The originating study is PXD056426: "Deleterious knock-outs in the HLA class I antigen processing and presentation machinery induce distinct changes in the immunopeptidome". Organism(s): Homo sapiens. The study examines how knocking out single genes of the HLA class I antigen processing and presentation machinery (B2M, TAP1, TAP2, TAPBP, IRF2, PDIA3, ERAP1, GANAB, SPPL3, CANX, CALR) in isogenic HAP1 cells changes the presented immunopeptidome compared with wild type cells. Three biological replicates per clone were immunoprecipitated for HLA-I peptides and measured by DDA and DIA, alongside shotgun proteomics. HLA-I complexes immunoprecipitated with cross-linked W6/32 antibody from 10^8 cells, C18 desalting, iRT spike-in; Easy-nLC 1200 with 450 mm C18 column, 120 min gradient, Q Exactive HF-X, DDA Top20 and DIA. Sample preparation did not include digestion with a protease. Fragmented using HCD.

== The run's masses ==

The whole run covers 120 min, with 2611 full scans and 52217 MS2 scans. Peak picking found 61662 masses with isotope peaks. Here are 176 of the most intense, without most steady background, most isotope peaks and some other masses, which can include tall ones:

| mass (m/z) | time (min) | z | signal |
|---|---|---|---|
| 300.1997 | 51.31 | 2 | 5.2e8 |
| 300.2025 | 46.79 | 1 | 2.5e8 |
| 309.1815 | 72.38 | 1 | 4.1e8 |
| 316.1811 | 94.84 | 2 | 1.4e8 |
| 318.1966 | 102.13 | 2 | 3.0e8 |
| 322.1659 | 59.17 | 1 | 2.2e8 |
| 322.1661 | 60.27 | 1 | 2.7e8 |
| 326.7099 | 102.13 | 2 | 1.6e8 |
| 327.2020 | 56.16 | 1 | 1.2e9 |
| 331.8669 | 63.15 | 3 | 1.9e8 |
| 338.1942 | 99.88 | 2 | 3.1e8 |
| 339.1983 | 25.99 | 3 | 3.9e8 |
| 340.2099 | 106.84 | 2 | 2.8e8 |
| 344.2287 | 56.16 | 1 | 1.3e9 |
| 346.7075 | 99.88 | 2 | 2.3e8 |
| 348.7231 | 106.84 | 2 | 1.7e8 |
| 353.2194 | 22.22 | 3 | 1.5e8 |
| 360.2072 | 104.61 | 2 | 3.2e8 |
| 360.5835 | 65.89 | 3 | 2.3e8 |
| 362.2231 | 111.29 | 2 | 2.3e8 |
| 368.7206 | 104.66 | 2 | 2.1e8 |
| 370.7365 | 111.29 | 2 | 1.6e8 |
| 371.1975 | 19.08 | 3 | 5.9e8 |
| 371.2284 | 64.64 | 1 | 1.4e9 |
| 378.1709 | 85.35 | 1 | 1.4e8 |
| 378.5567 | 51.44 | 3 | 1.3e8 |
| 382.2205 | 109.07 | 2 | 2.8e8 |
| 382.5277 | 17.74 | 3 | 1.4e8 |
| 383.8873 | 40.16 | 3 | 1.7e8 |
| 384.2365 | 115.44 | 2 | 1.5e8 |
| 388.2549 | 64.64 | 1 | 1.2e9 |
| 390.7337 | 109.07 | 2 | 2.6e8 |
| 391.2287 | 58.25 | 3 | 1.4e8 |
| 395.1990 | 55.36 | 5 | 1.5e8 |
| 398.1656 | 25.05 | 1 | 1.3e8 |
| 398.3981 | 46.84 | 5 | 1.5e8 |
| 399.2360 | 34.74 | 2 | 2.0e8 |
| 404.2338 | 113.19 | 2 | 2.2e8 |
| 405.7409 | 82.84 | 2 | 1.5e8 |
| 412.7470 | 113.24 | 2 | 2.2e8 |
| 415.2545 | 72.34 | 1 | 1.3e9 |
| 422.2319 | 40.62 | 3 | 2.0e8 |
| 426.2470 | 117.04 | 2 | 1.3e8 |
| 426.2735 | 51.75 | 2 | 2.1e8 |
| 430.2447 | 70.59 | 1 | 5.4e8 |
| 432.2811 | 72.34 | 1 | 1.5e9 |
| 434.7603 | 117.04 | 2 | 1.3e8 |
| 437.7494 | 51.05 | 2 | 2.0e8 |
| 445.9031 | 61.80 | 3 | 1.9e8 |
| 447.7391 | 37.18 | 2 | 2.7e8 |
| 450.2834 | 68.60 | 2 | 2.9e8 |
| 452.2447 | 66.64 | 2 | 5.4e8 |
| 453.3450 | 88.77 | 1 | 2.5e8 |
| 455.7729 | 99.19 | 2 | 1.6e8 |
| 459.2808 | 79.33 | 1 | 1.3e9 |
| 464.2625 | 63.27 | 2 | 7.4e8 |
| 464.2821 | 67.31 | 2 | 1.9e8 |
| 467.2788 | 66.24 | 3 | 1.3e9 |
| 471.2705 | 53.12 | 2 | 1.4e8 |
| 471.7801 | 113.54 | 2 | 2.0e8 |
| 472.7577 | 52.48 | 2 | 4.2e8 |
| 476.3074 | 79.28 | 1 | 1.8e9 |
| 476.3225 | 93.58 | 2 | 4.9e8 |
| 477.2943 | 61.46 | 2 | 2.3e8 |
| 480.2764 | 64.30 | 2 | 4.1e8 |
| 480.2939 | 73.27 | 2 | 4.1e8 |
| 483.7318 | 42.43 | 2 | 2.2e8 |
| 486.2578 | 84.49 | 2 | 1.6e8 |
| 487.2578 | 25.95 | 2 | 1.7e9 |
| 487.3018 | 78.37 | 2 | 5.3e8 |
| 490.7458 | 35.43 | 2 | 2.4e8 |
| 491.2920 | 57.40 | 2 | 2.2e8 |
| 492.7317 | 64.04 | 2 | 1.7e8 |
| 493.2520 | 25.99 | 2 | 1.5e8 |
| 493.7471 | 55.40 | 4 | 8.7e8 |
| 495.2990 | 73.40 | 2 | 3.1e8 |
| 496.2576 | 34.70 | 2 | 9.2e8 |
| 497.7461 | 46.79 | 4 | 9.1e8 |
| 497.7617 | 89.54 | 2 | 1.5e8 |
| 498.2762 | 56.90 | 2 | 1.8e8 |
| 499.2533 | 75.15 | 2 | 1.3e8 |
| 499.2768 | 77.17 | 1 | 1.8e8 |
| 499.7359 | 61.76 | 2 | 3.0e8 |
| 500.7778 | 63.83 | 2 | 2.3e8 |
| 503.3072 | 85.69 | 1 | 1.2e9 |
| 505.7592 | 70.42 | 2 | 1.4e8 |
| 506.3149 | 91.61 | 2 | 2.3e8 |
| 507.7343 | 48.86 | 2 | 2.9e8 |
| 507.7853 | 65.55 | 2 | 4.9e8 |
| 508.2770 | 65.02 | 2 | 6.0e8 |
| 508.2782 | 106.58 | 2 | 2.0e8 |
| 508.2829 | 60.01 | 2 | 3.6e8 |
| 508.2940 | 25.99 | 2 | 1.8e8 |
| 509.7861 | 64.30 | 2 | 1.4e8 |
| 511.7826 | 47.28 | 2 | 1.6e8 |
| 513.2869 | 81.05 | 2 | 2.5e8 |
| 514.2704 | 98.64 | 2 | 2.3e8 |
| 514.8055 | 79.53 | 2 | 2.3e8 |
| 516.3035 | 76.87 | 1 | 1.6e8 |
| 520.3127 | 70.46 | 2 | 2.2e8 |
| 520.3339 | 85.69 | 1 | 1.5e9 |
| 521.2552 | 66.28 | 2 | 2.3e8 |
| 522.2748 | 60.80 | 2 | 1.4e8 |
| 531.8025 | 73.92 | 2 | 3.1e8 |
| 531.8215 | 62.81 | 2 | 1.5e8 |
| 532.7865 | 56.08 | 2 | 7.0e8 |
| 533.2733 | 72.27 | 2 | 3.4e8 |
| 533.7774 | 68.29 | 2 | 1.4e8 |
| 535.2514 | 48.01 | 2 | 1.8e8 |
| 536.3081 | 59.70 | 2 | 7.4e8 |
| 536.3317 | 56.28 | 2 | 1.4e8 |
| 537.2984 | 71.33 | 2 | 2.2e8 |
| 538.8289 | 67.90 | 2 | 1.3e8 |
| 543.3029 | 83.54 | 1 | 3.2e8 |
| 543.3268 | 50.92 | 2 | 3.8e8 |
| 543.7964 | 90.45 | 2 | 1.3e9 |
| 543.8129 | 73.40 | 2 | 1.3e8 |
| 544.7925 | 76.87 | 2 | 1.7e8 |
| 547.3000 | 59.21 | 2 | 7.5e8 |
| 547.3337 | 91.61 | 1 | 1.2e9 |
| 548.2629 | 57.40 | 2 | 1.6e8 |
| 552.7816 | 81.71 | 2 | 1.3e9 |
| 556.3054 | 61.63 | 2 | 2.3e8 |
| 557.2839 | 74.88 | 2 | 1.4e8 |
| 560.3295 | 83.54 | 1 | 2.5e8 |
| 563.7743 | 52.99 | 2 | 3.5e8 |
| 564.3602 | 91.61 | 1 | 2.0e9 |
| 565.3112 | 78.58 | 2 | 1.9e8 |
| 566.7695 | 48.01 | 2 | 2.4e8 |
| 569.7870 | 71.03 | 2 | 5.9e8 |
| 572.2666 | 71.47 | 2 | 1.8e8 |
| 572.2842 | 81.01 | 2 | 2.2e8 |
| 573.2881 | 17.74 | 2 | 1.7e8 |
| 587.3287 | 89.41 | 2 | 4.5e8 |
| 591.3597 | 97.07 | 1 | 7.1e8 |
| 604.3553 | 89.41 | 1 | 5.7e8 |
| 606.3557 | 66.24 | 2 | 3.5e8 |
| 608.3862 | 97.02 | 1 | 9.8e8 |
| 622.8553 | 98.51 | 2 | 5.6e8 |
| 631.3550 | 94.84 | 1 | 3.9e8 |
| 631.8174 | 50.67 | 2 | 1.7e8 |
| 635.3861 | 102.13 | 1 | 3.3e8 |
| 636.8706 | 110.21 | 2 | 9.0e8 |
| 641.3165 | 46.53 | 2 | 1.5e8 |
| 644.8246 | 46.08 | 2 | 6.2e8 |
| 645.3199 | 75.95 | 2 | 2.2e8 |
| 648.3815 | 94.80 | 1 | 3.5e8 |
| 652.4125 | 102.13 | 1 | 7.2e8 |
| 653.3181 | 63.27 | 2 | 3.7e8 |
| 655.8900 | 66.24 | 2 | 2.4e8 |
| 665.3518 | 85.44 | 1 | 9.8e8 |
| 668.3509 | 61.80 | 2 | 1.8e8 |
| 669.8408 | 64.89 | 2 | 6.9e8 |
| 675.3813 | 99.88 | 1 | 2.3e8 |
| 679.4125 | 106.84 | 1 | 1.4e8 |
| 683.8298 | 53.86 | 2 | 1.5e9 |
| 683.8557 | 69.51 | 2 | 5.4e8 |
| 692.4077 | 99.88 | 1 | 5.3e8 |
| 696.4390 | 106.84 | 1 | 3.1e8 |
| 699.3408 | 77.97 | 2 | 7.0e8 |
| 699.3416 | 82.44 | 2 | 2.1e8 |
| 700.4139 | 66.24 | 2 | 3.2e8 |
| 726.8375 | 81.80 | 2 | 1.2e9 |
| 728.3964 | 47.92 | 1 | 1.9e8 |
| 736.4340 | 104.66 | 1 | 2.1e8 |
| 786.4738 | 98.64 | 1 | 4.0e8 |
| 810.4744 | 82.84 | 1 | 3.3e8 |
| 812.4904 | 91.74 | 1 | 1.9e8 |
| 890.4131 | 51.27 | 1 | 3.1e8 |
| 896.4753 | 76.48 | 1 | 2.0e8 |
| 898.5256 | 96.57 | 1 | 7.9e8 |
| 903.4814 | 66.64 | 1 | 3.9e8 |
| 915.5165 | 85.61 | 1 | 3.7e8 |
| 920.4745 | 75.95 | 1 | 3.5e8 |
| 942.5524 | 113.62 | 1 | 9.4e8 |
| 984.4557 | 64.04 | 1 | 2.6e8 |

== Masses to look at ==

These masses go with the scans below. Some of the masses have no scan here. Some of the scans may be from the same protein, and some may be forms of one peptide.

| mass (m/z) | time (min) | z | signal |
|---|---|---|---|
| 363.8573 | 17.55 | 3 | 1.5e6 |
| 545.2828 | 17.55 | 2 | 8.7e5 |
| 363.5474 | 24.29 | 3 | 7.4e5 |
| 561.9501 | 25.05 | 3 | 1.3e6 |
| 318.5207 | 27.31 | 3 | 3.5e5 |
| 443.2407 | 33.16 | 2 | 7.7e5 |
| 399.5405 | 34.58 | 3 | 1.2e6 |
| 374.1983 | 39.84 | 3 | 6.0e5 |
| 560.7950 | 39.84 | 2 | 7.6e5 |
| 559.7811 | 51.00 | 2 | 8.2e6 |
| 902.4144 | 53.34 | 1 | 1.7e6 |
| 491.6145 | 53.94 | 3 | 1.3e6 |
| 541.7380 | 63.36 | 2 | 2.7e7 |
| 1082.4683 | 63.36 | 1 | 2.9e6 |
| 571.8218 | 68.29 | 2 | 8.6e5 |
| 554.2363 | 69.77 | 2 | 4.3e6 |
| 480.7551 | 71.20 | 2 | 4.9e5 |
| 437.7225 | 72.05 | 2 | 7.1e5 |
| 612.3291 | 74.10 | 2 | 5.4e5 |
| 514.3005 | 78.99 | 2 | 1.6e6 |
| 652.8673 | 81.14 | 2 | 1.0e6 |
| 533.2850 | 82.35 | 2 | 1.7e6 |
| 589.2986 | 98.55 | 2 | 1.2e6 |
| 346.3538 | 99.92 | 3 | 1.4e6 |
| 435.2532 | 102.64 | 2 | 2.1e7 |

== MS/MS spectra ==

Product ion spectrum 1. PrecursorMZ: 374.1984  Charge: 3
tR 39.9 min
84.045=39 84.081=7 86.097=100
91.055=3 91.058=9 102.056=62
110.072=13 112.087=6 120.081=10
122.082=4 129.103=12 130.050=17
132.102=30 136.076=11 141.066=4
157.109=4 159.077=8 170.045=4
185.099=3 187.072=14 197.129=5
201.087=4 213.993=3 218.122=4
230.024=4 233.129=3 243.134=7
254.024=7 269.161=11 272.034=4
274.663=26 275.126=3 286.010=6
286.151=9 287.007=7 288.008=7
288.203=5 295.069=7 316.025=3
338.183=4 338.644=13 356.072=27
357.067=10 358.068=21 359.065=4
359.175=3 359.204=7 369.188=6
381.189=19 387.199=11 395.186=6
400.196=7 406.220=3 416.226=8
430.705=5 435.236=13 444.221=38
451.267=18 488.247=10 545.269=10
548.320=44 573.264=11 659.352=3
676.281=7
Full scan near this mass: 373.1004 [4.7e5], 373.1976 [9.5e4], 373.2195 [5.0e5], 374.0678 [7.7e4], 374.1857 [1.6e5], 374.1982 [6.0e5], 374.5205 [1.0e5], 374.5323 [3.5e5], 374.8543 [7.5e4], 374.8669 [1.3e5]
Peptide: RETGEPYRL
ID confidence: almost certain
Lower-ranked matches: n/a
Source protein: Eukaryotic translation initiation factor 4 gamma 1 (EIF4G1, Q04637)
What each peak is: 86.097 = immonium L/I, 102.056 = immonium E, 548.320 = y4, 84.045 = immonium E-H2O, 444.221 = b4, 132.102 = y1, 274.663 = y4^2, 451.267 = y3, 187.072 = internal GE, 573.264 = b5, 387.199 = b3, 136.076 = immonium Y, 545.269 = a5, 286.151 = b2, 159.077 = internal TG, 416.226 = a4, 359.204 = a3, 369.188 = b3-H2O, 112.087 = immonium R-NH3, 288.203 = y2, 141.066 = internal TG-H2O, 185.099 = b3-H2O^2, 659.352 = y5-H2O

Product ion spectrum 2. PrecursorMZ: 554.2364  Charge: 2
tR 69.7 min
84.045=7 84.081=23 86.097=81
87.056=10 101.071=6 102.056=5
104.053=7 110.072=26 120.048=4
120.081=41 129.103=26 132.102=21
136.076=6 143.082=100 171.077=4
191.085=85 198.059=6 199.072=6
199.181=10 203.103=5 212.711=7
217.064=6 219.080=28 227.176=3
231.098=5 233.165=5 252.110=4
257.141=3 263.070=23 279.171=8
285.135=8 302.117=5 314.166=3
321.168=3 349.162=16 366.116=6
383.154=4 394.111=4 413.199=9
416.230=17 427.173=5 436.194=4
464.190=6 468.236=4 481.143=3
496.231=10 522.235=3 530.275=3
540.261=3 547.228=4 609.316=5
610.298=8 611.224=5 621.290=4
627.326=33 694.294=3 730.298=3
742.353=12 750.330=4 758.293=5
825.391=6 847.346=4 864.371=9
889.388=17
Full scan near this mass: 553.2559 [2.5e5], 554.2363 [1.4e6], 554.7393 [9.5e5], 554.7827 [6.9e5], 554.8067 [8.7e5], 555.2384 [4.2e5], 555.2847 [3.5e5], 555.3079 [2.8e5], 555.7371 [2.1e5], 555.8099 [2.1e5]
Peptide: SMM[+15.9949]DPNHFL
ID confidence: almost certain
Lower-ranked matches: n/a
Source protein: E3 ubiquitin-protein ligase UBR2 (UBR2, Q8IWV8)
What each peak is: 191.085 = a2, 86.097 = immonium L/I, 120.081 = immonium F, 627.326 = y5, 219.080 = b2, 110.072 = immonium H, 263.070 = internal M[+15.9949]D, 132.102 = y1, 416.230 = y3, 889.388 = y7, 349.162 = internal PNH, 742.353 = y6, 87.056 = immonium N, 496.231 = internal PNHF, 279.171 = y2, 610.298 = y5-NH3, 285.135 = internal HF, 104.053 = immonium M, 366.116 = b3, 464.190 = internal DPNH, 825.391 = y7-CH4SO, 302.117 = b3-CH4SO, 394.111 = internal MM[+15.9949]D, 436.194 = y7-H2O^2, 252.110 = internal NH, 314.166 = y5^2, 481.143 = b4, 530.275 = y4, 257.141 = internal HF-CO, 522.235 = precursor-CH4SO^2

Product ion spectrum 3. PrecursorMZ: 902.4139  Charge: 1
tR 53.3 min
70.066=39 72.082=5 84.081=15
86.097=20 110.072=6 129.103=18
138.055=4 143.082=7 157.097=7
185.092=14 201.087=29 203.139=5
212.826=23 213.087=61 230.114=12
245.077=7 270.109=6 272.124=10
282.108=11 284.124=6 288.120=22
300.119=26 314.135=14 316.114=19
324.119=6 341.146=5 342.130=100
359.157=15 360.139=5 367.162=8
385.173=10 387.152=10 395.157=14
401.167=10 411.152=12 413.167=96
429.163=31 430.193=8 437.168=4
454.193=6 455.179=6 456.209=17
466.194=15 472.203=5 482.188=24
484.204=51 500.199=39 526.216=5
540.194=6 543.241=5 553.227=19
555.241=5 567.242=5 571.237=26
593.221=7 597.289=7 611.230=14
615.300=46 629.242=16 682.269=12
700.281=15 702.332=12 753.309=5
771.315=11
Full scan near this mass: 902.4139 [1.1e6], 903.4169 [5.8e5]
Peptide: AESPDEAAL
ID confidence: almost certain
Lower-ranked matches: n/a
Source protein: Phospholipid-transporting ATPase VD (ATP10D, Q9P241) (or a close relative)
What each peak is: 342.130 = internal PDE, 413.167 = internal PDEA, 484.204 = internal PDEAA, 615.300 = y6, 70.066 = immonium P, 500.199 = b5, 429.163 = internal ESPD, 201.087 = b2, 300.119 = internal SPD, 482.188 = b5-H2O, 288.120 = b3, 86.097 = immonium L/I, 316.114 = internal DEA, 629.242 = b6, 700.281 = b7, 611.230 = b6-H2O, 314.135 = internal ESP, 682.269 = b7-H2O, 702.332 = y7, 282.108 = internal SPD-H2O, 771.315 = b8, 272.124 = internal EAA, 385.173 = b4, 387.152 = internal DEAA, 367.162 = b4-H2O, 597.289 = y6-H2O, 324.119 = internal PDE-H2O, 203.139 = y2, 753.309 = b8-H2O, 472.203 = a5

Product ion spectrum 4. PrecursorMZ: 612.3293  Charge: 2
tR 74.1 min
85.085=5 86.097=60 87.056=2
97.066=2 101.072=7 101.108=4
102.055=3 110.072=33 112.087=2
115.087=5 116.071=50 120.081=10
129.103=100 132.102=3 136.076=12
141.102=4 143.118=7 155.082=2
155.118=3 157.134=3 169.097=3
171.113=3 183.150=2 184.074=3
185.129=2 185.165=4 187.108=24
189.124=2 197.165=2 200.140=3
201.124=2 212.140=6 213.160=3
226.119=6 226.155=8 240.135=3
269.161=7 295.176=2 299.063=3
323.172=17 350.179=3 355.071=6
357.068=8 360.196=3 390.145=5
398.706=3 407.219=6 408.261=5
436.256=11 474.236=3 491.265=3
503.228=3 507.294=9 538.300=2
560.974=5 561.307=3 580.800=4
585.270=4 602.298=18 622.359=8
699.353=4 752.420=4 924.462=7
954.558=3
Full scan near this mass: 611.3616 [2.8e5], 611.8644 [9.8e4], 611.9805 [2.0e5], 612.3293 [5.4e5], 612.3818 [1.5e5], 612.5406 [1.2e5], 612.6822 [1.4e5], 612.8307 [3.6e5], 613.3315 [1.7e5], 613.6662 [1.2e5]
Peptide: VLM[+15.9949]NQPPQIAP
ID confidence: almost certain
Lower-ranked matches: n/a
Source protein: Eukaryotic translation initiation factor 4 gamma 1 (EIF4G1, Q04637)
What each peak is: 86.097 = immonium L/I, 116.071 = y1, 187.108 = y2, 602.298 = b5, 323.172 = internal QPP, 436.256 = internal PPQI, 507.294 = internal PPQIA, 622.359 = y6, 924.462 = b8, 101.072 = immonium Q, 390.145 = internal M[+15.9949]NQ, 185.165 = a2, 699.353 = b6, 585.270 = b5-NH3, 503.228 = internal LM[+15.9949]NQ, 213.160 = b2, 360.196 = b3, 169.097 = y2-H2O, 474.236 = b4, 87.056 = immonium N, 538.300 = b5-CH4SO

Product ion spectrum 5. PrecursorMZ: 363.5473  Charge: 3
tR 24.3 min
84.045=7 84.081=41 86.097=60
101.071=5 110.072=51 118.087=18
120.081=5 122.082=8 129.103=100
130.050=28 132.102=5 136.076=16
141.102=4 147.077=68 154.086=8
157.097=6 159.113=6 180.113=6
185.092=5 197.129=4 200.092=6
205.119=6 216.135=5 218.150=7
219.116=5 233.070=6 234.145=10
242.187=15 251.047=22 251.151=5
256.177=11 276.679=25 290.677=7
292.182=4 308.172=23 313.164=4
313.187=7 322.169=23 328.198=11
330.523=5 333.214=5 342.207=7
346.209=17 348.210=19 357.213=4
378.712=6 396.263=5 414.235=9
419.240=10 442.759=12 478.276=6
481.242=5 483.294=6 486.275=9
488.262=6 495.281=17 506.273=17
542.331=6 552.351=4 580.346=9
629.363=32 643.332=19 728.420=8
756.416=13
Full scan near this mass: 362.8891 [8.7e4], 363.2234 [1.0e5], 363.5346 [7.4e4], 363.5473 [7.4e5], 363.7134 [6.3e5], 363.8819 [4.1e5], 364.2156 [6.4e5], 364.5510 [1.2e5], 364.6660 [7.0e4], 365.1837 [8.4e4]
Peptide: RVYSHLKSV
ID confidence: almost certain
Lower-ranked matches: n/a
Source protein: Integrator complex subunit 11 (INTS11, Q5TA45)
What each peak is: 86.097 = immonium L/I, 110.072 = immonium H, 84.081 = immonium K-NH3, 322.169 = b5^2, 643.332 = b5, 118.087 = y1, 506.273 = b4, 136.076 = immonium Y, 756.416 = b6, 442.759 = b7^2, 256.177 = b2, 419.240 = b3, 486.275 = b8^2, 728.420 = a6, 488.262 = b4-H2O, 478.276 = a4, 378.712 = b6^2, 205.119 = y2, 333.214 = y3, 313.164 = b5-H2O^2, 292.182 = y5^2

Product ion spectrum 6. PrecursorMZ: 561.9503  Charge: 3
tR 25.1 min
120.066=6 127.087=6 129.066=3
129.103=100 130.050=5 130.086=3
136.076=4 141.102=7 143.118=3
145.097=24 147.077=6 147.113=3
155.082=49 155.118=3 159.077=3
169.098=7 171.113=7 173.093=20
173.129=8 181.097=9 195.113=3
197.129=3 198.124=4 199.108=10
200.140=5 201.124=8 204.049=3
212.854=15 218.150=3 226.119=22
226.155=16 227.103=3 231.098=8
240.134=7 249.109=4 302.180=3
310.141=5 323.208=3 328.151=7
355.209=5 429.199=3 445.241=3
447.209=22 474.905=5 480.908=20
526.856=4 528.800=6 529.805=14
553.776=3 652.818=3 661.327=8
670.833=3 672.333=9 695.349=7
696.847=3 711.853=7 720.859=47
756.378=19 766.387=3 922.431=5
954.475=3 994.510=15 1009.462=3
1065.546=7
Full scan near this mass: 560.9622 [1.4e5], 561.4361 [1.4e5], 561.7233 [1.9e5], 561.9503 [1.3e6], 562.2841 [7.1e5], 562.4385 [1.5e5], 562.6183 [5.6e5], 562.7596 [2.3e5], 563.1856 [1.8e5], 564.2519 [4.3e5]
Peptide: ATAPTRPQDGNKPTET
ID confidence: highly likely
Lower-ranked matches: n/a
Source protein: RNA-binding protein EWS (EWSR1, Q01844)
What each peak is: 155.082 = b2-H2O, 720.859 = y13^2, 145.097 = a2, 226.119 = b3-H2O, 447.209 = y4, 173.093 = b2, 480.908 = y13^3, 756.378 = y14^2, 672.333 = y12^2, 231.098 = y2-H2O, 711.853 = y13-H2O^2, 695.349 = internal PTRPQD, 328.151 = internal PTE, 120.066 = y1, 310.141 = internal PTE-H2O, 355.209 = internal PTR, 249.109 = y2, 429.199 = y4-H2O

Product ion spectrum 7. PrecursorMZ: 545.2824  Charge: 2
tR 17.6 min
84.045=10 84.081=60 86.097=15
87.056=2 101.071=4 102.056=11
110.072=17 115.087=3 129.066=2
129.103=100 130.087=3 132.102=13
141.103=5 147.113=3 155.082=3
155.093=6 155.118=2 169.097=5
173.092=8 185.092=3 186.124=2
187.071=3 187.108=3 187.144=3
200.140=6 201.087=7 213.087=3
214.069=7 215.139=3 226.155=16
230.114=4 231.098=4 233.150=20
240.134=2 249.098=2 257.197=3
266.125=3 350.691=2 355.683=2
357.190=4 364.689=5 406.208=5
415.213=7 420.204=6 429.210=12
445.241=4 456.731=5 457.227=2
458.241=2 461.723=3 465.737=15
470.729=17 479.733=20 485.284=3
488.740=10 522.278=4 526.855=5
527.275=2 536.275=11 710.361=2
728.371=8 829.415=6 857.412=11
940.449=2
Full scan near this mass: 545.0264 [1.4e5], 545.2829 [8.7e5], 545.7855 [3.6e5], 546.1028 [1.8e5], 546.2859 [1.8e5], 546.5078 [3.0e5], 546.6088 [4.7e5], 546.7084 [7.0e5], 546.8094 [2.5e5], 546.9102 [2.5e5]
Peptide: AERKGGEETL
ID confidence: almost certain
Lower-ranked matches: n/a
Source protein: Paralemmin-3 (PALM3, A6NDB9)
What each peak is: 84.081 = immonium K-NH3, 479.733 = b9^2, 233.150 = y2, 470.729 = b9-H2O^2, 86.097 = immonium L/I, 132.102 = y1, 429.210 = b8^2, 857.412 = b8, 102.056 = immonium E, 536.275 = precursor-H2O^2, 84.045 = immonium E-H2O, 173.092 = a2, 728.371 = b7, 201.087 = b2, 829.415 = a8, 420.204 = b8-H2O^2, 364.689 = b7^2, 357.190 = b3, 445.241 = y8^2, 485.284 = b4, 215.139 = y2-H2O, 355.683 = b7-H2O^2, 940.449 = b9-H2O, 710.361 = b7-H2O

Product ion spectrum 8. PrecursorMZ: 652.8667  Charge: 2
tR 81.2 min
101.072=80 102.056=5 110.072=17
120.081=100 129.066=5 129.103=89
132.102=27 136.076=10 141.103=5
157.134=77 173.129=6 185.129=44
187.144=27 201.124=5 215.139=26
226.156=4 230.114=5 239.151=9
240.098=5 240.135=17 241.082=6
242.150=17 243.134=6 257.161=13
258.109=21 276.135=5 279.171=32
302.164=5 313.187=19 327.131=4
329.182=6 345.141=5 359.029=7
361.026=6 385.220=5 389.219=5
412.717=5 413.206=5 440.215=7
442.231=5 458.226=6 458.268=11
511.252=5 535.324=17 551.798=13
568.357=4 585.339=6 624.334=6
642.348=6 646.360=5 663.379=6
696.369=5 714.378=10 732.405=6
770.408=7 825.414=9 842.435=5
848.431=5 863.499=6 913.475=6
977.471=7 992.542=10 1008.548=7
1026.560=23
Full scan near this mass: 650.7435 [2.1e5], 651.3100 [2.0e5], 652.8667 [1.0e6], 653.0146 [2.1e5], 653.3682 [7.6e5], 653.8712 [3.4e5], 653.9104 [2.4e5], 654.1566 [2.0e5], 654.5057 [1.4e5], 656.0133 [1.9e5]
Peptide: ALQESLQKQFL
ID confidence: almost certain
Lower-ranked matches: n/a
Source protein: Phospholipid-transporting ATPase VD (ATP10D, Q9P241)
What each peak is: 120.081 = immonium F, 101.072 = immonium Q, 157.134 = a2, 185.129 = b2, 279.171 = y2, 132.102 = y1, 1026.560 = b9, 258.109 = internal QE, 313.187 = b3, 242.150 = internal LQ, 535.324 = y4, 257.161 = internal QK, 551.798 = y9-H2O^2, 992.542 = y8, 770.408 = b7, 1008.548 = b9-H2O, 663.379 = y5, 624.334 = b6-H2O, 863.499 = y7, 458.226 = internal LQES, 173.129 = internal SL-CO, 329.182 = internal SLQ, 642.348 = b6, 240.098 = internal QE-H2O, 442.231 = b4, 230.114 = internal QE-CO, 345.141 = internal QES, 389.219 = y3-H2O, 102.056 = immonium E, 511.252 = b5-H2O, 385.220 = internal QKQ, 201.124 = internal SL, 646.360 = y5-NH3, 276.135 = internal QF, 327.131 = internal QES-H2O

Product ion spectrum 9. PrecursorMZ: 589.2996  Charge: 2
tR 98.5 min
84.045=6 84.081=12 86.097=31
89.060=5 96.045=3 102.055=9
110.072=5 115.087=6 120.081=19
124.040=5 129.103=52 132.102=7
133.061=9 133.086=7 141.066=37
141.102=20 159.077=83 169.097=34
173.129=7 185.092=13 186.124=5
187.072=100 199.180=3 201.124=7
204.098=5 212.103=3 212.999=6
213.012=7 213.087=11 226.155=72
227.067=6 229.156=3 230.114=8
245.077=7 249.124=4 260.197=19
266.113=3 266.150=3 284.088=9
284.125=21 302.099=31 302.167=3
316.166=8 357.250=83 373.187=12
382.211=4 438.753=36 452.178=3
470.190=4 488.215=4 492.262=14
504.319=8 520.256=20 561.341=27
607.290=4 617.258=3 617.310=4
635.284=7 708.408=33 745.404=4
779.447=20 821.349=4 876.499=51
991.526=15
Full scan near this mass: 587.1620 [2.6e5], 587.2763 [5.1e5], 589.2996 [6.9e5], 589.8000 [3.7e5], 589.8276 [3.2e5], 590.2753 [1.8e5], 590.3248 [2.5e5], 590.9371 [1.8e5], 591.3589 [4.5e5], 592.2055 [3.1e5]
Peptide: GEDPAFGFPKL
ID confidence: almost certain
Lower-ranked matches: n/a
Source protein: E3 ubiquitin-protein ligase UBR2 (UBR2, Q8IWV8)
What each peak is: 187.072 = b2, 357.250 = y3, 159.077 = a2, 226.155 = internal PK, 876.499 = y8, 438.753 = y8^2, 169.097 = internal PA, 708.408 = y6, 86.097 = immonium L/I, 302.099 = b3, 561.341 = y5, 284.125 = internal DPA, 520.256 = internal PAFGF, 141.102 = internal PA-CO, 779.447 = y7, 260.197 = y2, 120.081 = immonium F, 991.526 = y9, 185.092 = internal DP-CO, 373.187 = internal PAFG, 84.081 = immonium K-NH3, 213.087 = internal DP, 102.055 = immonium E, 284.088 = b3-H2O, 504.319 = y4, 316.166 = internal PAF, 132.102 = y1, 245.077 = internal ED, 227.067 = internal ED-H2O, 84.045 = immonium E-H2O, 470.190 = b5, 617.310 = internal PAFGFP, 821.349 = b8, 617.258 = b6, 452.178 = b5-H2O

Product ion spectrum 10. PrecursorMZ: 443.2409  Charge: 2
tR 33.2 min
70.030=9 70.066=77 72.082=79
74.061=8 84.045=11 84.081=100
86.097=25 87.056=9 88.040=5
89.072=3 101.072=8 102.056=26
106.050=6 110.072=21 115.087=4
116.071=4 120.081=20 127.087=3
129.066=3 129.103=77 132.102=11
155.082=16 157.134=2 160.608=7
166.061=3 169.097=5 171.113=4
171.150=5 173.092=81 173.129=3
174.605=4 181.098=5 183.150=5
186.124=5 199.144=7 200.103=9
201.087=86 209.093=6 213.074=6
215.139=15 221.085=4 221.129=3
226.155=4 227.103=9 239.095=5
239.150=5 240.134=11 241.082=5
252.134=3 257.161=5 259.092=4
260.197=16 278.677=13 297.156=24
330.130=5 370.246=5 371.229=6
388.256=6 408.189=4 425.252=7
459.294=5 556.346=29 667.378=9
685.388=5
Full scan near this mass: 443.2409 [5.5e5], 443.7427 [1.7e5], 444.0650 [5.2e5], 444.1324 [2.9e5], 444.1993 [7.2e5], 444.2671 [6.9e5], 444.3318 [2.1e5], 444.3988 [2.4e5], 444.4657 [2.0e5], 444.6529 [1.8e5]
Peptide: AEEPAQKL
ID confidence: almost certain
Lower-ranked matches: n/a
Source protein: Treslin (TICRR, Q7Z2Z1)
What each peak is: 84.081 = immonium K-NH3, 201.087 = b2, 173.092 = a2, 70.066 = immonium P, 556.346 = y5, 102.056 = immonium E, 86.097 = immonium L/I, 297.156 = internal PAQ, 260.197 = y2, 278.677 = y5^2, 132.102 = y1, 84.045 = immonium E-H2O, 667.378 = y6-H2O, 101.072 = immonium Q, 425.252 = internal PAQK, 371.229 = y3-NH3, 388.256 = y3, 459.294 = y4, 330.130 = b3, 685.388 = y6, 370.246 = y3-H2O

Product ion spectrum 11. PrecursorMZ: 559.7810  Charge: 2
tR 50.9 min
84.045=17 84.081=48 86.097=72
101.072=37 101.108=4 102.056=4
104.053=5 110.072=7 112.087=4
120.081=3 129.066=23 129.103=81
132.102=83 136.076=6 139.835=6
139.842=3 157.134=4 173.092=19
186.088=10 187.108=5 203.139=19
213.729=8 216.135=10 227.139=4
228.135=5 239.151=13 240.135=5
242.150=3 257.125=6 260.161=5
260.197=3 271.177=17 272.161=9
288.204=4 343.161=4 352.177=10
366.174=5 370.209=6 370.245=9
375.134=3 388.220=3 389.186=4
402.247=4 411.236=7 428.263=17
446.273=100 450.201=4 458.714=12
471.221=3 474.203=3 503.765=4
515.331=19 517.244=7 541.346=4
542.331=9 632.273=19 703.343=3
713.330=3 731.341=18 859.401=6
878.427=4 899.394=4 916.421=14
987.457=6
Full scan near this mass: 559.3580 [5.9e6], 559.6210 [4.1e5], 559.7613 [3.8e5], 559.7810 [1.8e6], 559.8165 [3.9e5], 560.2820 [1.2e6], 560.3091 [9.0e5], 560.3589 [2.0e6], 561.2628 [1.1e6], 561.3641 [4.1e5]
Peptide: KEMQDVQGAL
ID confidence: almost certain
Lower-ranked matches: n/a
Source protein: UDP-N-acetylglucosamine--peptide N-acetylglucosaminyltransferase 110 kDa subunit (OGT, O15294)
What each peak is: 132.102 = y1, 86.097 = immonium L/I, 84.081 = immonium K-NH3, 101.072 = immonium Q, 632.273 = b5, 203.139 = y2, 731.341 = b6, 84.045 = immonium E-H2O, 916.421 = b8, 458.714 = b8^2, 517.244 = b4, 859.401 = b7, 257.125 = internal QGA, 370.209 = y4-H2O, 987.457 = b9, 240.135 = b2-H2O, 104.053 = immonium M, 366.174 = b6^2, 260.161 = y3, 389.186 = b3, 899.394 = b8-NH3, 343.161 = internal QDV, 101.108 = a1, 102.056 = immonium E, 450.201 = b8-NH3^2, 375.134 = internal MQD, 703.343 = a6, 713.330 = b6-H2O, 242.150 = y3-H2O, 388.220 = y4, 471.221 = internal QDVQ, 474.203 = internal MQDV

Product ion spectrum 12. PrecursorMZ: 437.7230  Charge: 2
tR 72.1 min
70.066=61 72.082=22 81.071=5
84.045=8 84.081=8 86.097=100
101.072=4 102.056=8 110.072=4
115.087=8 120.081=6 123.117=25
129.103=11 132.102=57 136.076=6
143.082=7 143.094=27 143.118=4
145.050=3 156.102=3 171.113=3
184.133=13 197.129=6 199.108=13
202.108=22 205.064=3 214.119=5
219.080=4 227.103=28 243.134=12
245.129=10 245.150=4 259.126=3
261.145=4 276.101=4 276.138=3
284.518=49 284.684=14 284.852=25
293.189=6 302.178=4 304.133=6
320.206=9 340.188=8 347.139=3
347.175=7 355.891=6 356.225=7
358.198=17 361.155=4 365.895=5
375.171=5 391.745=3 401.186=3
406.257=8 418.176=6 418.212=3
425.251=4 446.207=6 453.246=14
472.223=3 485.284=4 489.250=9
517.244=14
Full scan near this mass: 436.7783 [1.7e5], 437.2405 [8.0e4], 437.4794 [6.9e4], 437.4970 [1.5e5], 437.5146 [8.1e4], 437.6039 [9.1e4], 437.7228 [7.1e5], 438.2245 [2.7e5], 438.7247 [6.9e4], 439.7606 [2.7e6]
Peptide: AAAM[+15.9949]GVPEI
ID confidence: almost certain
Lower-ranked matches: n/a
Source protein: Isoaspartyl peptidase/L-asparaginase (ASRGL1, Q7L266)
What each peak is: 86.097 = immonium L/I, 70.066 = immonium P, 132.102 = y1, 227.103 = internal PE, 72.082 = immonium V, 358.198 = y3, 453.246 = b6-CH4SO, 517.244 = b6, 199.108 = internal PE-CO, 243.134 = y2-H2O, 489.250 = a6, 102.056 = immonium E, 84.045 = immonium E-H2O, 115.087 = a2, 340.188 = y3-H2O, 143.082 = b2, 304.133 = internal M[+15.9949]GV, 197.129 = internal VP, 418.176 = b5, 375.171 = internal AM[+15.9949]GV, 214.119 = b3, 361.155 = b4, 276.101 = internal AM[+15.9949]G, 219.080 = internal AM[+15.9949], 261.145 = y2, 401.186 = internal M[+15.9949]GVP, 205.064 = internal M[+15.9949]G, 347.139 = internal AAM[+15.9949]G

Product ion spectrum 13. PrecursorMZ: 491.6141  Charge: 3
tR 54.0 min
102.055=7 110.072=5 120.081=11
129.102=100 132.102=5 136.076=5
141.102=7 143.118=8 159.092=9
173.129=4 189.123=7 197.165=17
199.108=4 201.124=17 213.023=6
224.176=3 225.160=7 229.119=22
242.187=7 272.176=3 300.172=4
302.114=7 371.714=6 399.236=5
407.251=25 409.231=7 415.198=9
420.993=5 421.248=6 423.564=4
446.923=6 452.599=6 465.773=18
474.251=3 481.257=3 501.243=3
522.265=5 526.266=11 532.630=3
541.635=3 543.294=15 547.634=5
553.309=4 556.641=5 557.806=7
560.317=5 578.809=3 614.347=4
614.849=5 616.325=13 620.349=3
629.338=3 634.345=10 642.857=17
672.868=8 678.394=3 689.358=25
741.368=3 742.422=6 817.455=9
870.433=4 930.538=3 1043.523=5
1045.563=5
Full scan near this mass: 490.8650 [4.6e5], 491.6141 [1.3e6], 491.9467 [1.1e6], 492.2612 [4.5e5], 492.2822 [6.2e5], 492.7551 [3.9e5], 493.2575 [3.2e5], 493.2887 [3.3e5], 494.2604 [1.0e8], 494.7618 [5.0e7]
Peptide: KIWDLKERTNVA
ID confidence: almost certain
Lower-ranked matches: n/a
Source protein: Pre-mRNA-processing factor 19 (PRPF19, Q9UMS4)
What each peak is: 689.358 = y6, 465.773 = y8^2, 642.857 = b10^2, 543.294 = b4, 616.325 = y10^2, 526.266 = b4-NH3, 634.345 = b10-NH3^2, 415.198 = internal IWD, 817.455 = y7, 159.092 = immonium W, 672.868 = y11^2, 409.231 = y7^2, 225.160 = b2-NH3, 242.187 = b2, 102.055 = immonium E, 189.123 = y2, 560.317 = y5, 1045.563 = y9, 930.538 = y8, 501.243 = internal ERTN, 224.176 = b2-H2O

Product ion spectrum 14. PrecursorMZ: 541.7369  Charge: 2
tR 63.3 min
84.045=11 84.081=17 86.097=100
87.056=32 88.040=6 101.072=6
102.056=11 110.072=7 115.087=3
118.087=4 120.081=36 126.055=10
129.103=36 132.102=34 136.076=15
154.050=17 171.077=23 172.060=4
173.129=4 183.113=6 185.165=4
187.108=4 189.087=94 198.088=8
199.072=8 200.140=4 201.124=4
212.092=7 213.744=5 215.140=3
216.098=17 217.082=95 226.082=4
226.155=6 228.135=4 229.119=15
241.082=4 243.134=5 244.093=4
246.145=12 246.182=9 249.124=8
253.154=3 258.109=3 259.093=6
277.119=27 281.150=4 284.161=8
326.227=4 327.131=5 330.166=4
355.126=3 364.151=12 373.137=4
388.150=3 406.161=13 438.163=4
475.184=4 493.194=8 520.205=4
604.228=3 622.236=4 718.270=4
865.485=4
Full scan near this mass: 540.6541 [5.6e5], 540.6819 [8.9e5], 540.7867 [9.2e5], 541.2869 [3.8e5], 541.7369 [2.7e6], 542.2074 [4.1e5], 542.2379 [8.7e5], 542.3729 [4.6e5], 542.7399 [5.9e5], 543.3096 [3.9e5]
Peptide: SEFEENTNL
ID confidence: almost certain
Lower-ranked matches: n/a
Source protein: Swi5-dependent recombination DNA repair protein 1 homolog (SFR1, Q86XK3)
What each peak is: 86.097 = immonium L/I, 217.082 = b2, 189.087 = a2, 120.081 = immonium F, 132.102 = y1, 87.056 = immonium N, 277.119 = internal EF, 216.098 = internal NT, 229.119 = y2-NH3, 406.161 = internal EFE, 364.151 = b3, 246.145 = y2, 84.045 = immonium E-H2O, 102.056 = immonium E, 199.072 = b2-H2O, 198.088 = internal NT-H2O, 249.124 = internal EF-CO, 493.194 = b4, 259.093 = internal EE, 622.236 = b5, 228.135 = y2-H2O, 241.082 = internal EE-H2O, 520.205 = internal FEEN, 244.093 = internal EN, 373.137 = internal EEN, 226.082 = internal EN-H2O, 718.270 = b6-H2O, 330.166 = y3-NH3, 475.184 = b4-H2O, 388.150 = internal EFE-H2O, 604.228 = b5-H2O, 355.126 = internal EEN-H2O

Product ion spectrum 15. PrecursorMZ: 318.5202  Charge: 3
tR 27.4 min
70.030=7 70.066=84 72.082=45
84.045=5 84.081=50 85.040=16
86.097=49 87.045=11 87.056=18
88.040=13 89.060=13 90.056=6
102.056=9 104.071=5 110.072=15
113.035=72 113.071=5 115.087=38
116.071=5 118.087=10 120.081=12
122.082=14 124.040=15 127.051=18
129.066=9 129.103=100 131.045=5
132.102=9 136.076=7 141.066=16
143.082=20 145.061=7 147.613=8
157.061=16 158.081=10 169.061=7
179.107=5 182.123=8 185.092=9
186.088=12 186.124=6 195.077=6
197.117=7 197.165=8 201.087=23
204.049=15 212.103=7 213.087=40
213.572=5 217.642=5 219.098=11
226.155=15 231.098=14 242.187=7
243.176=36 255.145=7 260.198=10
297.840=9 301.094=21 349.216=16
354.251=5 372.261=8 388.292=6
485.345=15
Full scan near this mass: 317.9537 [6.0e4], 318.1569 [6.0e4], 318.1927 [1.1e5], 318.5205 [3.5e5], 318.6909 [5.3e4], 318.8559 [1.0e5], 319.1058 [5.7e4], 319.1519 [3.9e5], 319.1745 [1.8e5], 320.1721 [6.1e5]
Peptide: AANPDPKKL
ID confidence: almost certain
Lower-ranked matches: n/a
Source protein: Elongin-A (ELOA, Q14241)
What each peak is: 70.066 = immonium P, 84.081 = immonium K-NH3, 86.097 = immonium L/I, 115.087 = a2, 243.176 = y4^2, 143.082 = b2, 87.056 = immonium N, 349.216 = y6^2, 485.345 = y4, 88.040 = immonium D, 260.198 = y2, 132.102 = y1, 242.187 = y2-H2O, 388.292 = y3, 354.251 = internal PKK

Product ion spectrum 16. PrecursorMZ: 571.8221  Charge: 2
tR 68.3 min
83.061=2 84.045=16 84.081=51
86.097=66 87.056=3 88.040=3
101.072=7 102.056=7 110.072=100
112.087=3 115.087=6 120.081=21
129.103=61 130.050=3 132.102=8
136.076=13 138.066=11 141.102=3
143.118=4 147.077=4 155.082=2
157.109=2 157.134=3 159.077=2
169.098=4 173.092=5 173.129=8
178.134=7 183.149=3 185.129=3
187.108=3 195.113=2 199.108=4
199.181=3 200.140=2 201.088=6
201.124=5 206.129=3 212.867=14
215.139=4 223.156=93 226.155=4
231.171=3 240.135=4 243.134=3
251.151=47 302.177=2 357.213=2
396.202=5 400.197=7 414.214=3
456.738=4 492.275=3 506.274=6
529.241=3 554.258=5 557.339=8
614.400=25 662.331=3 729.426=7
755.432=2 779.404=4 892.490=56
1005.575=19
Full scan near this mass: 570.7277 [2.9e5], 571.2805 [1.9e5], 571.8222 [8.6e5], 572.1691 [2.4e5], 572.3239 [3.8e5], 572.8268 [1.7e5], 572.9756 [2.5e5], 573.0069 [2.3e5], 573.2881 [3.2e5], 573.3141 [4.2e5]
Peptide: HIYDNRIVL
ID confidence: almost certain
Lower-ranked matches: n/a
Source protein: UDP-N-acetylglucosamine--peptide N-acetylglucosaminyltransferase 110 kDa subunit (OGT, O15294)
What each peak is: 110.072 = immonium H, 223.156 = a2, 86.097 = immonium L/I, 892.490 = y7, 251.151 = b2, 614.400 = y5, 1005.575 = y8, 136.076 = immonium Y, 132.102 = y1, 400.197 = b6^2, 729.426 = y6, 506.274 = b8^2, 396.202 = b3-H2O, 456.738 = b7^2, 112.087 = immonium R-NH3, 529.241 = b4, 87.056 = immonium N, 231.171 = y2, 88.040 = immonium D, 414.214 = b3

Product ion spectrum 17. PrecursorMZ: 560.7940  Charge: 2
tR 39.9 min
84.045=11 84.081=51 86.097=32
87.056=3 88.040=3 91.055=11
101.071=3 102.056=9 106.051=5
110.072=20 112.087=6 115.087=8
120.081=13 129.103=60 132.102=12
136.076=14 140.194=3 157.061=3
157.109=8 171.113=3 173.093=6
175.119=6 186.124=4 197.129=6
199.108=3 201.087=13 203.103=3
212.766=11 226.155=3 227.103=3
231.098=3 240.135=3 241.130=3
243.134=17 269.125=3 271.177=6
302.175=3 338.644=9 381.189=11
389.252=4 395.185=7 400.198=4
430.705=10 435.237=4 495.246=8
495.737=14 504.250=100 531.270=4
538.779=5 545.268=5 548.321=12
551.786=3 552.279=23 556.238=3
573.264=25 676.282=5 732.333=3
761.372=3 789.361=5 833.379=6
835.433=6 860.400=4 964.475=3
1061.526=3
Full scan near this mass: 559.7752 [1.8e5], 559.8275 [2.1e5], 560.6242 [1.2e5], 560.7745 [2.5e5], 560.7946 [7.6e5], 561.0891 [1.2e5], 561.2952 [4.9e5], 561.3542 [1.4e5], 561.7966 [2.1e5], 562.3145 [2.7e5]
The same neutral mass as scan 1, in a different charge state and at about the same time. Recurring here: scan 1's b5, y1 and y4.
Peptide: RETGEPYRL
ID confidence: almost certain
Lower-ranked matches: n/a
Source protein: Eukaryotic translation initiation factor 4 gamma 1 (EIF4G1, Q04637)
What each peak is: 86.097 = immonium L/I, 573.264 = b5, 552.279 = precursor-NH3^2, 136.076 = immonium Y, 548.321 = y4, 132.102 = y1, 84.045 = immonium E-H2O, 102.056 = immonium E, 495.246 = b8^2, 271.177 = y2-NH3, 833.379 = b7, 112.087 = immonium R-NH3, 835.433 = y7, 545.268 = a5, 964.475 = y8, 556.238 = b5-NH3, 551.786 = precursor-H2O^2, 269.125 = b2-NH3

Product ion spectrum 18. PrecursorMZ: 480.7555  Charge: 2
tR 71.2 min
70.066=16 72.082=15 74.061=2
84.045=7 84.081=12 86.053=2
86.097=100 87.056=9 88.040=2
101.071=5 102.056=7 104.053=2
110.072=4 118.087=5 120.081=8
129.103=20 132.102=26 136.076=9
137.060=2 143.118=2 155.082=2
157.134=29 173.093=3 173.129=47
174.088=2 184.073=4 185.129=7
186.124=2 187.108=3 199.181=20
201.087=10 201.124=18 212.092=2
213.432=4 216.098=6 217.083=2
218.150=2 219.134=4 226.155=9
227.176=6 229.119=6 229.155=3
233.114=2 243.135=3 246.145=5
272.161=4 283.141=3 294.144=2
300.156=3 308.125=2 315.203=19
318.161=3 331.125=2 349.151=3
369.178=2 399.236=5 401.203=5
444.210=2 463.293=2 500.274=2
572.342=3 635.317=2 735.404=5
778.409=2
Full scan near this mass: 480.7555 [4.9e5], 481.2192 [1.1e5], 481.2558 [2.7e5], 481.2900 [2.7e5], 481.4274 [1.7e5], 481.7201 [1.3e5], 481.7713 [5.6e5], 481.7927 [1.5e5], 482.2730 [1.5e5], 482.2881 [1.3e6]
Peptide: SIAEVSQNL
ID confidence: highly likely
Lower-ranked matches: n/a
Source protein: Treslin (TICRR, Q7Z2Z1)
What each peak is: 86.097 = immonium L/I, 173.129 = a2, 157.134 = internal IA-CO, 132.102 = y1, 201.124 = b2, 72.082 = immonium V, 201.087 = internal AE, 87.056 = immonium N, 84.045 = immonium E-H2O, 102.056 = immonium E, 185.129 = internal IA, 216.098 = internal SQ, 229.119 = y2-NH3, 246.145 = y2, 401.203 = b4, 101.071 = immonium Q, 272.161 = b3, 173.093 = internal AE-CO, 187.108 = internal VS, 300.156 = internal AEV, 444.210 = y4-NH3, 500.274 = b5

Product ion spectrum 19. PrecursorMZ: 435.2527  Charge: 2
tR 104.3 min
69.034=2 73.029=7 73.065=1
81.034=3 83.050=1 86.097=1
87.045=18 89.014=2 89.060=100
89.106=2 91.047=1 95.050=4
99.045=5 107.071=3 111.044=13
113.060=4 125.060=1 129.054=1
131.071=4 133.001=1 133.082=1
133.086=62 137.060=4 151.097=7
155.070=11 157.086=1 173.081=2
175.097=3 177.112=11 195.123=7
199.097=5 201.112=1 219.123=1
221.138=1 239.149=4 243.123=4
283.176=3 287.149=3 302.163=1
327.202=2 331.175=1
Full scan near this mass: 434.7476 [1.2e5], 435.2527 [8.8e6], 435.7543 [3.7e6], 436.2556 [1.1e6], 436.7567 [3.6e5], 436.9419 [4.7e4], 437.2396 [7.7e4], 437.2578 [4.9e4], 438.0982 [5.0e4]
Peptide: no reliable match

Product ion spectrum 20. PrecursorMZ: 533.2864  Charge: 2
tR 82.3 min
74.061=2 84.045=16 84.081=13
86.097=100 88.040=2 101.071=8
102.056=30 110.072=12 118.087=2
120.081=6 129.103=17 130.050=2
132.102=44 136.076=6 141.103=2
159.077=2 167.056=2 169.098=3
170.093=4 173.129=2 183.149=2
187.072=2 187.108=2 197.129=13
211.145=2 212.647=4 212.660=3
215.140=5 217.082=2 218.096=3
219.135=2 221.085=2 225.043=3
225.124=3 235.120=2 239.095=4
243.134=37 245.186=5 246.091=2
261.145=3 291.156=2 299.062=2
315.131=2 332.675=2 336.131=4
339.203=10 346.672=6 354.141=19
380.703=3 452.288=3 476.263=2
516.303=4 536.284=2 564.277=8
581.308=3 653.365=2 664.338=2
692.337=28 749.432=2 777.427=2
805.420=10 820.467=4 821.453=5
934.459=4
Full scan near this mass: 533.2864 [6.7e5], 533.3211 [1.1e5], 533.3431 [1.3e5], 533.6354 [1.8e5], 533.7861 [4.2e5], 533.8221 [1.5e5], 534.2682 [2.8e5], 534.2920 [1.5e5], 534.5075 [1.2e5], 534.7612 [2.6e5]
Peptide: SEHPLQIEL
ID confidence: almost certain
Lower-ranked matches: n/a
Source protein: Protein DOP1B (DOP1B, Q9Y3R5)
What each peak is: 86.097 = immonium L/I, 132.102 = y1, 243.134 = y2-H2O, 102.056 = immonium E, 692.337 = b6, 354.141 = b3, 84.045 = immonium E-H2O, 110.072 = immonium H, 805.420 = b7, 339.203 = internal PLQ, 101.071 = immonium Q, 564.277 = b5, 346.672 = b6^2, 336.131 = b3-H2O, 934.459 = b8, 261.145 = y2, 452.288 = internal PLQI, 777.427 = a7, 664.338 = a6, 235.120 = internal HP, 183.149 = internal PL-CO, 211.145 = internal PL, 476.263 = internal HPLQ, 536.284 = a5, 217.082 = b2

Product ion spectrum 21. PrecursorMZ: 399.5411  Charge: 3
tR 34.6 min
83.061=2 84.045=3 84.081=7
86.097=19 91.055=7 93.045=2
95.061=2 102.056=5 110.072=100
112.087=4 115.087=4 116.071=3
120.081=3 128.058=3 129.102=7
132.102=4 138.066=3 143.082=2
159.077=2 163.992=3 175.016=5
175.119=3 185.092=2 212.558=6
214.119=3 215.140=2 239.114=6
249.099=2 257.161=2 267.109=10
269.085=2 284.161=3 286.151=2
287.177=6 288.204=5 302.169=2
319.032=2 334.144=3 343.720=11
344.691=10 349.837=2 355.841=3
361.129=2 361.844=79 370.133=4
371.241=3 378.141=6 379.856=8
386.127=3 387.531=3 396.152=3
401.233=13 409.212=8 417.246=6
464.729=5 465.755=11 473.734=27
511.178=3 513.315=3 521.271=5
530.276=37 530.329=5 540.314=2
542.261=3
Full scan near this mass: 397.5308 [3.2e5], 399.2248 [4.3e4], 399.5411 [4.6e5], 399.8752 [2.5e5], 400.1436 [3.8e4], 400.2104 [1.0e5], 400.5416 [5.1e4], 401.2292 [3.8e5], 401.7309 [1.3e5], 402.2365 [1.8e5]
Peptide: HEEDRLERL
ID confidence: almost certain
Lower-ranked matches: n/a
Source protein: Progesterone-induced-blocking factor 1 (PIBF1, Q8WXW3)
What each peak is: 110.072 = immonium H, 530.276 = y8^2, 86.097 = immonium L/I, 401.233 = y6^2, 343.720 = y5^2, 465.755 = y7^2, 267.109 = b2, 239.114 = a2, 378.141 = b3-H2O, 417.246 = y3, 521.271 = y8-H2O^2, 288.204 = y2, 530.329 = y4, 102.056 = immonium E, 132.102 = y1, 112.087 = immonium R-NH3, 511.178 = b4, 334.144 = b5^2, 84.045 = immonium E-H2O, 396.152 = b3, 249.099 = b2-H2O, 286.151 = internal ER

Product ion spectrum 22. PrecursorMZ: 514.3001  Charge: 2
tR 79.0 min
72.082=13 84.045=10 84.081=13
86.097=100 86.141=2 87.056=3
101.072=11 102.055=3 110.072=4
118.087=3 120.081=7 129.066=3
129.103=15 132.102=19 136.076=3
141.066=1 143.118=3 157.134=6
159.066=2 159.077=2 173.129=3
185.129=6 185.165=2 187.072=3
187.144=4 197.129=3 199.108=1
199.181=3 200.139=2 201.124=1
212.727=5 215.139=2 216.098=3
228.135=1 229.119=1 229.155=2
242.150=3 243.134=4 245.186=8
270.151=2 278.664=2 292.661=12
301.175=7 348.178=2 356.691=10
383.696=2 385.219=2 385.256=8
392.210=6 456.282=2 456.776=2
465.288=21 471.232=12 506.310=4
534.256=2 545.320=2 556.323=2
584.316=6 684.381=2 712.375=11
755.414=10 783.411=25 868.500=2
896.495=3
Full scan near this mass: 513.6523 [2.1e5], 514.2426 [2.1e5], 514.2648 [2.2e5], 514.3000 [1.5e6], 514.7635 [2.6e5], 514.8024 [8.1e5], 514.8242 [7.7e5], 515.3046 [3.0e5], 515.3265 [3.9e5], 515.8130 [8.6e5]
Peptide: REANLQALI
ID confidence: highly likely
Lower-ranked matches: n/a
Source protein: Ubiquilin-1 (UBQLN1, Q9UMX0) (or a close relative)
What each peak is: 86.097 = immonium L/I, 783.411 = b7, 132.102 = y1, 471.232 = b4, 292.661 = b5^2, 101.072 = immonium Q, 712.375 = b6, 755.414 = a7, 356.691 = b6^2, 84.045 = immonium E-H2O, 245.186 = y2, 185.129 = internal AL, 157.134 = internal AL-CO, 392.210 = b7^2, 584.316 = b5, 242.150 = internal LQ, 896.495 = b8, 102.055 = immonium E, 87.056 = immonium N, 348.178 = b6-NH3^2, 200.139 = internal NL-CO, 868.500 = a8, 383.696 = b7-NH3^2, 684.381 = a6, 556.323 = a5, 228.135 = internal NL

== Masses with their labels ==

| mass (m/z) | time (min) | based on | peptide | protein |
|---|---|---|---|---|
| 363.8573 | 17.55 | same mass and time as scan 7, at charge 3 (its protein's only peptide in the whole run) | AERKGGEETL | PALM3 (rests on one peptide) |
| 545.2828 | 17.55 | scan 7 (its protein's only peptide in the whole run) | AERKGGEETL | PALM3 (rests on one peptide) |
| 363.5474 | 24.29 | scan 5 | RVYSHLKSV | INTS11 |
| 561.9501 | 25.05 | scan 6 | ATAPTRPQDGNKPTET | EWSR1 |
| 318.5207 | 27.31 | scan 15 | AANPDPKKL | ELOA |
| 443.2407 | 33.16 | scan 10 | AEEPAQKL | TICRR |
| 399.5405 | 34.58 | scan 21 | HEEDRLERL | PIBF1 |
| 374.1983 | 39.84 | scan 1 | RETGEPYRL | EIF4G1 |
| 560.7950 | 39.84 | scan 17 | RETGEPYRL | EIF4G1 |
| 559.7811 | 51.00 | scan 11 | KEMQDVQGAL | OGT |
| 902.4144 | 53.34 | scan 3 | AESPDEAAL | ATP10D (or a close relative) |
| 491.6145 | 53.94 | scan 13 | KIWDLKERTNVA | PRPF19 |
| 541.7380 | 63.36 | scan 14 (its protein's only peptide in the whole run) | SEFEENTNL | SFR1 (rests on one peptide) |
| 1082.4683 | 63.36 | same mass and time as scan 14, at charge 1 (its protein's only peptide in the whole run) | SEFEENTNL | SFR1 (rests on one peptide) |
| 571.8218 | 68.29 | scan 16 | HIYDNRIVL | OGT |
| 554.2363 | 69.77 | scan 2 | SMM[+15.9949]DPNHFL | UBR2 |
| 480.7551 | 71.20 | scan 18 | SIAEVSQNL | TICRR |
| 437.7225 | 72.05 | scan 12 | AAAM[+15.9949]GVPEI | ASRGL1 |
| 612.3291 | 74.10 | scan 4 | VLM[+15.9949]NQPPQIAP | EIF4G1 |
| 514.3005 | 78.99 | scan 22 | REANLQALI | UBQLN1 (or a close relative) |
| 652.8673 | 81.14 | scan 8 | ALQESLQKQFL | ATP10D |
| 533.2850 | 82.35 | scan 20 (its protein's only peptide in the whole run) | SEHPLQIEL | DOP1B (rests on one peptide) |
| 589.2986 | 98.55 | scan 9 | GEDPAFGFPKL | UBR2 |
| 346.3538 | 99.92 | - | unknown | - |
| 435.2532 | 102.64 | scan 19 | likely a PEG-type polymer or detergent, one of a series 44.026 Da apart in neutral mass | - |

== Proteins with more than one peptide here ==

- Scans 1, 4 and 17: 2 peptides of Eukaryotic translation initiation factor 4 gamma 1 (EIF4G1, Q04637). These scans cover residues 163-173 and 305-313 of its 1599 residues.
- Scans 2 and 9: 2 peptides of E3 ubiquitin-protein ligase UBR2 (UBR2, Q8IWV8). These scans cover residues 79-89 and 703-711 of its 1755 residues.
- Scans 3 and 8: 2 peptides of Phospholipid-transporting ATPase VD (ATP10D, Q9P241). These scans cover residues 725-733 and 1007-1017 of its 1426 residues. 1 of the peptides could also come from a close relative.
- Scans 10 and 18: 2 peptides of Treslin (TICRR, Q7Z2Z1). These scans cover residues 865-873 and 1277-1284 of its 1910 residues.
- Scans 11 and 16: 2 peptides of UDP-N-acetylglucosamine--peptide N-acetylglucosaminyltransferase 110 kDa subunit (OGT, O15294). These scans cover residues 406-415 and 728-736 of its 1046 residues.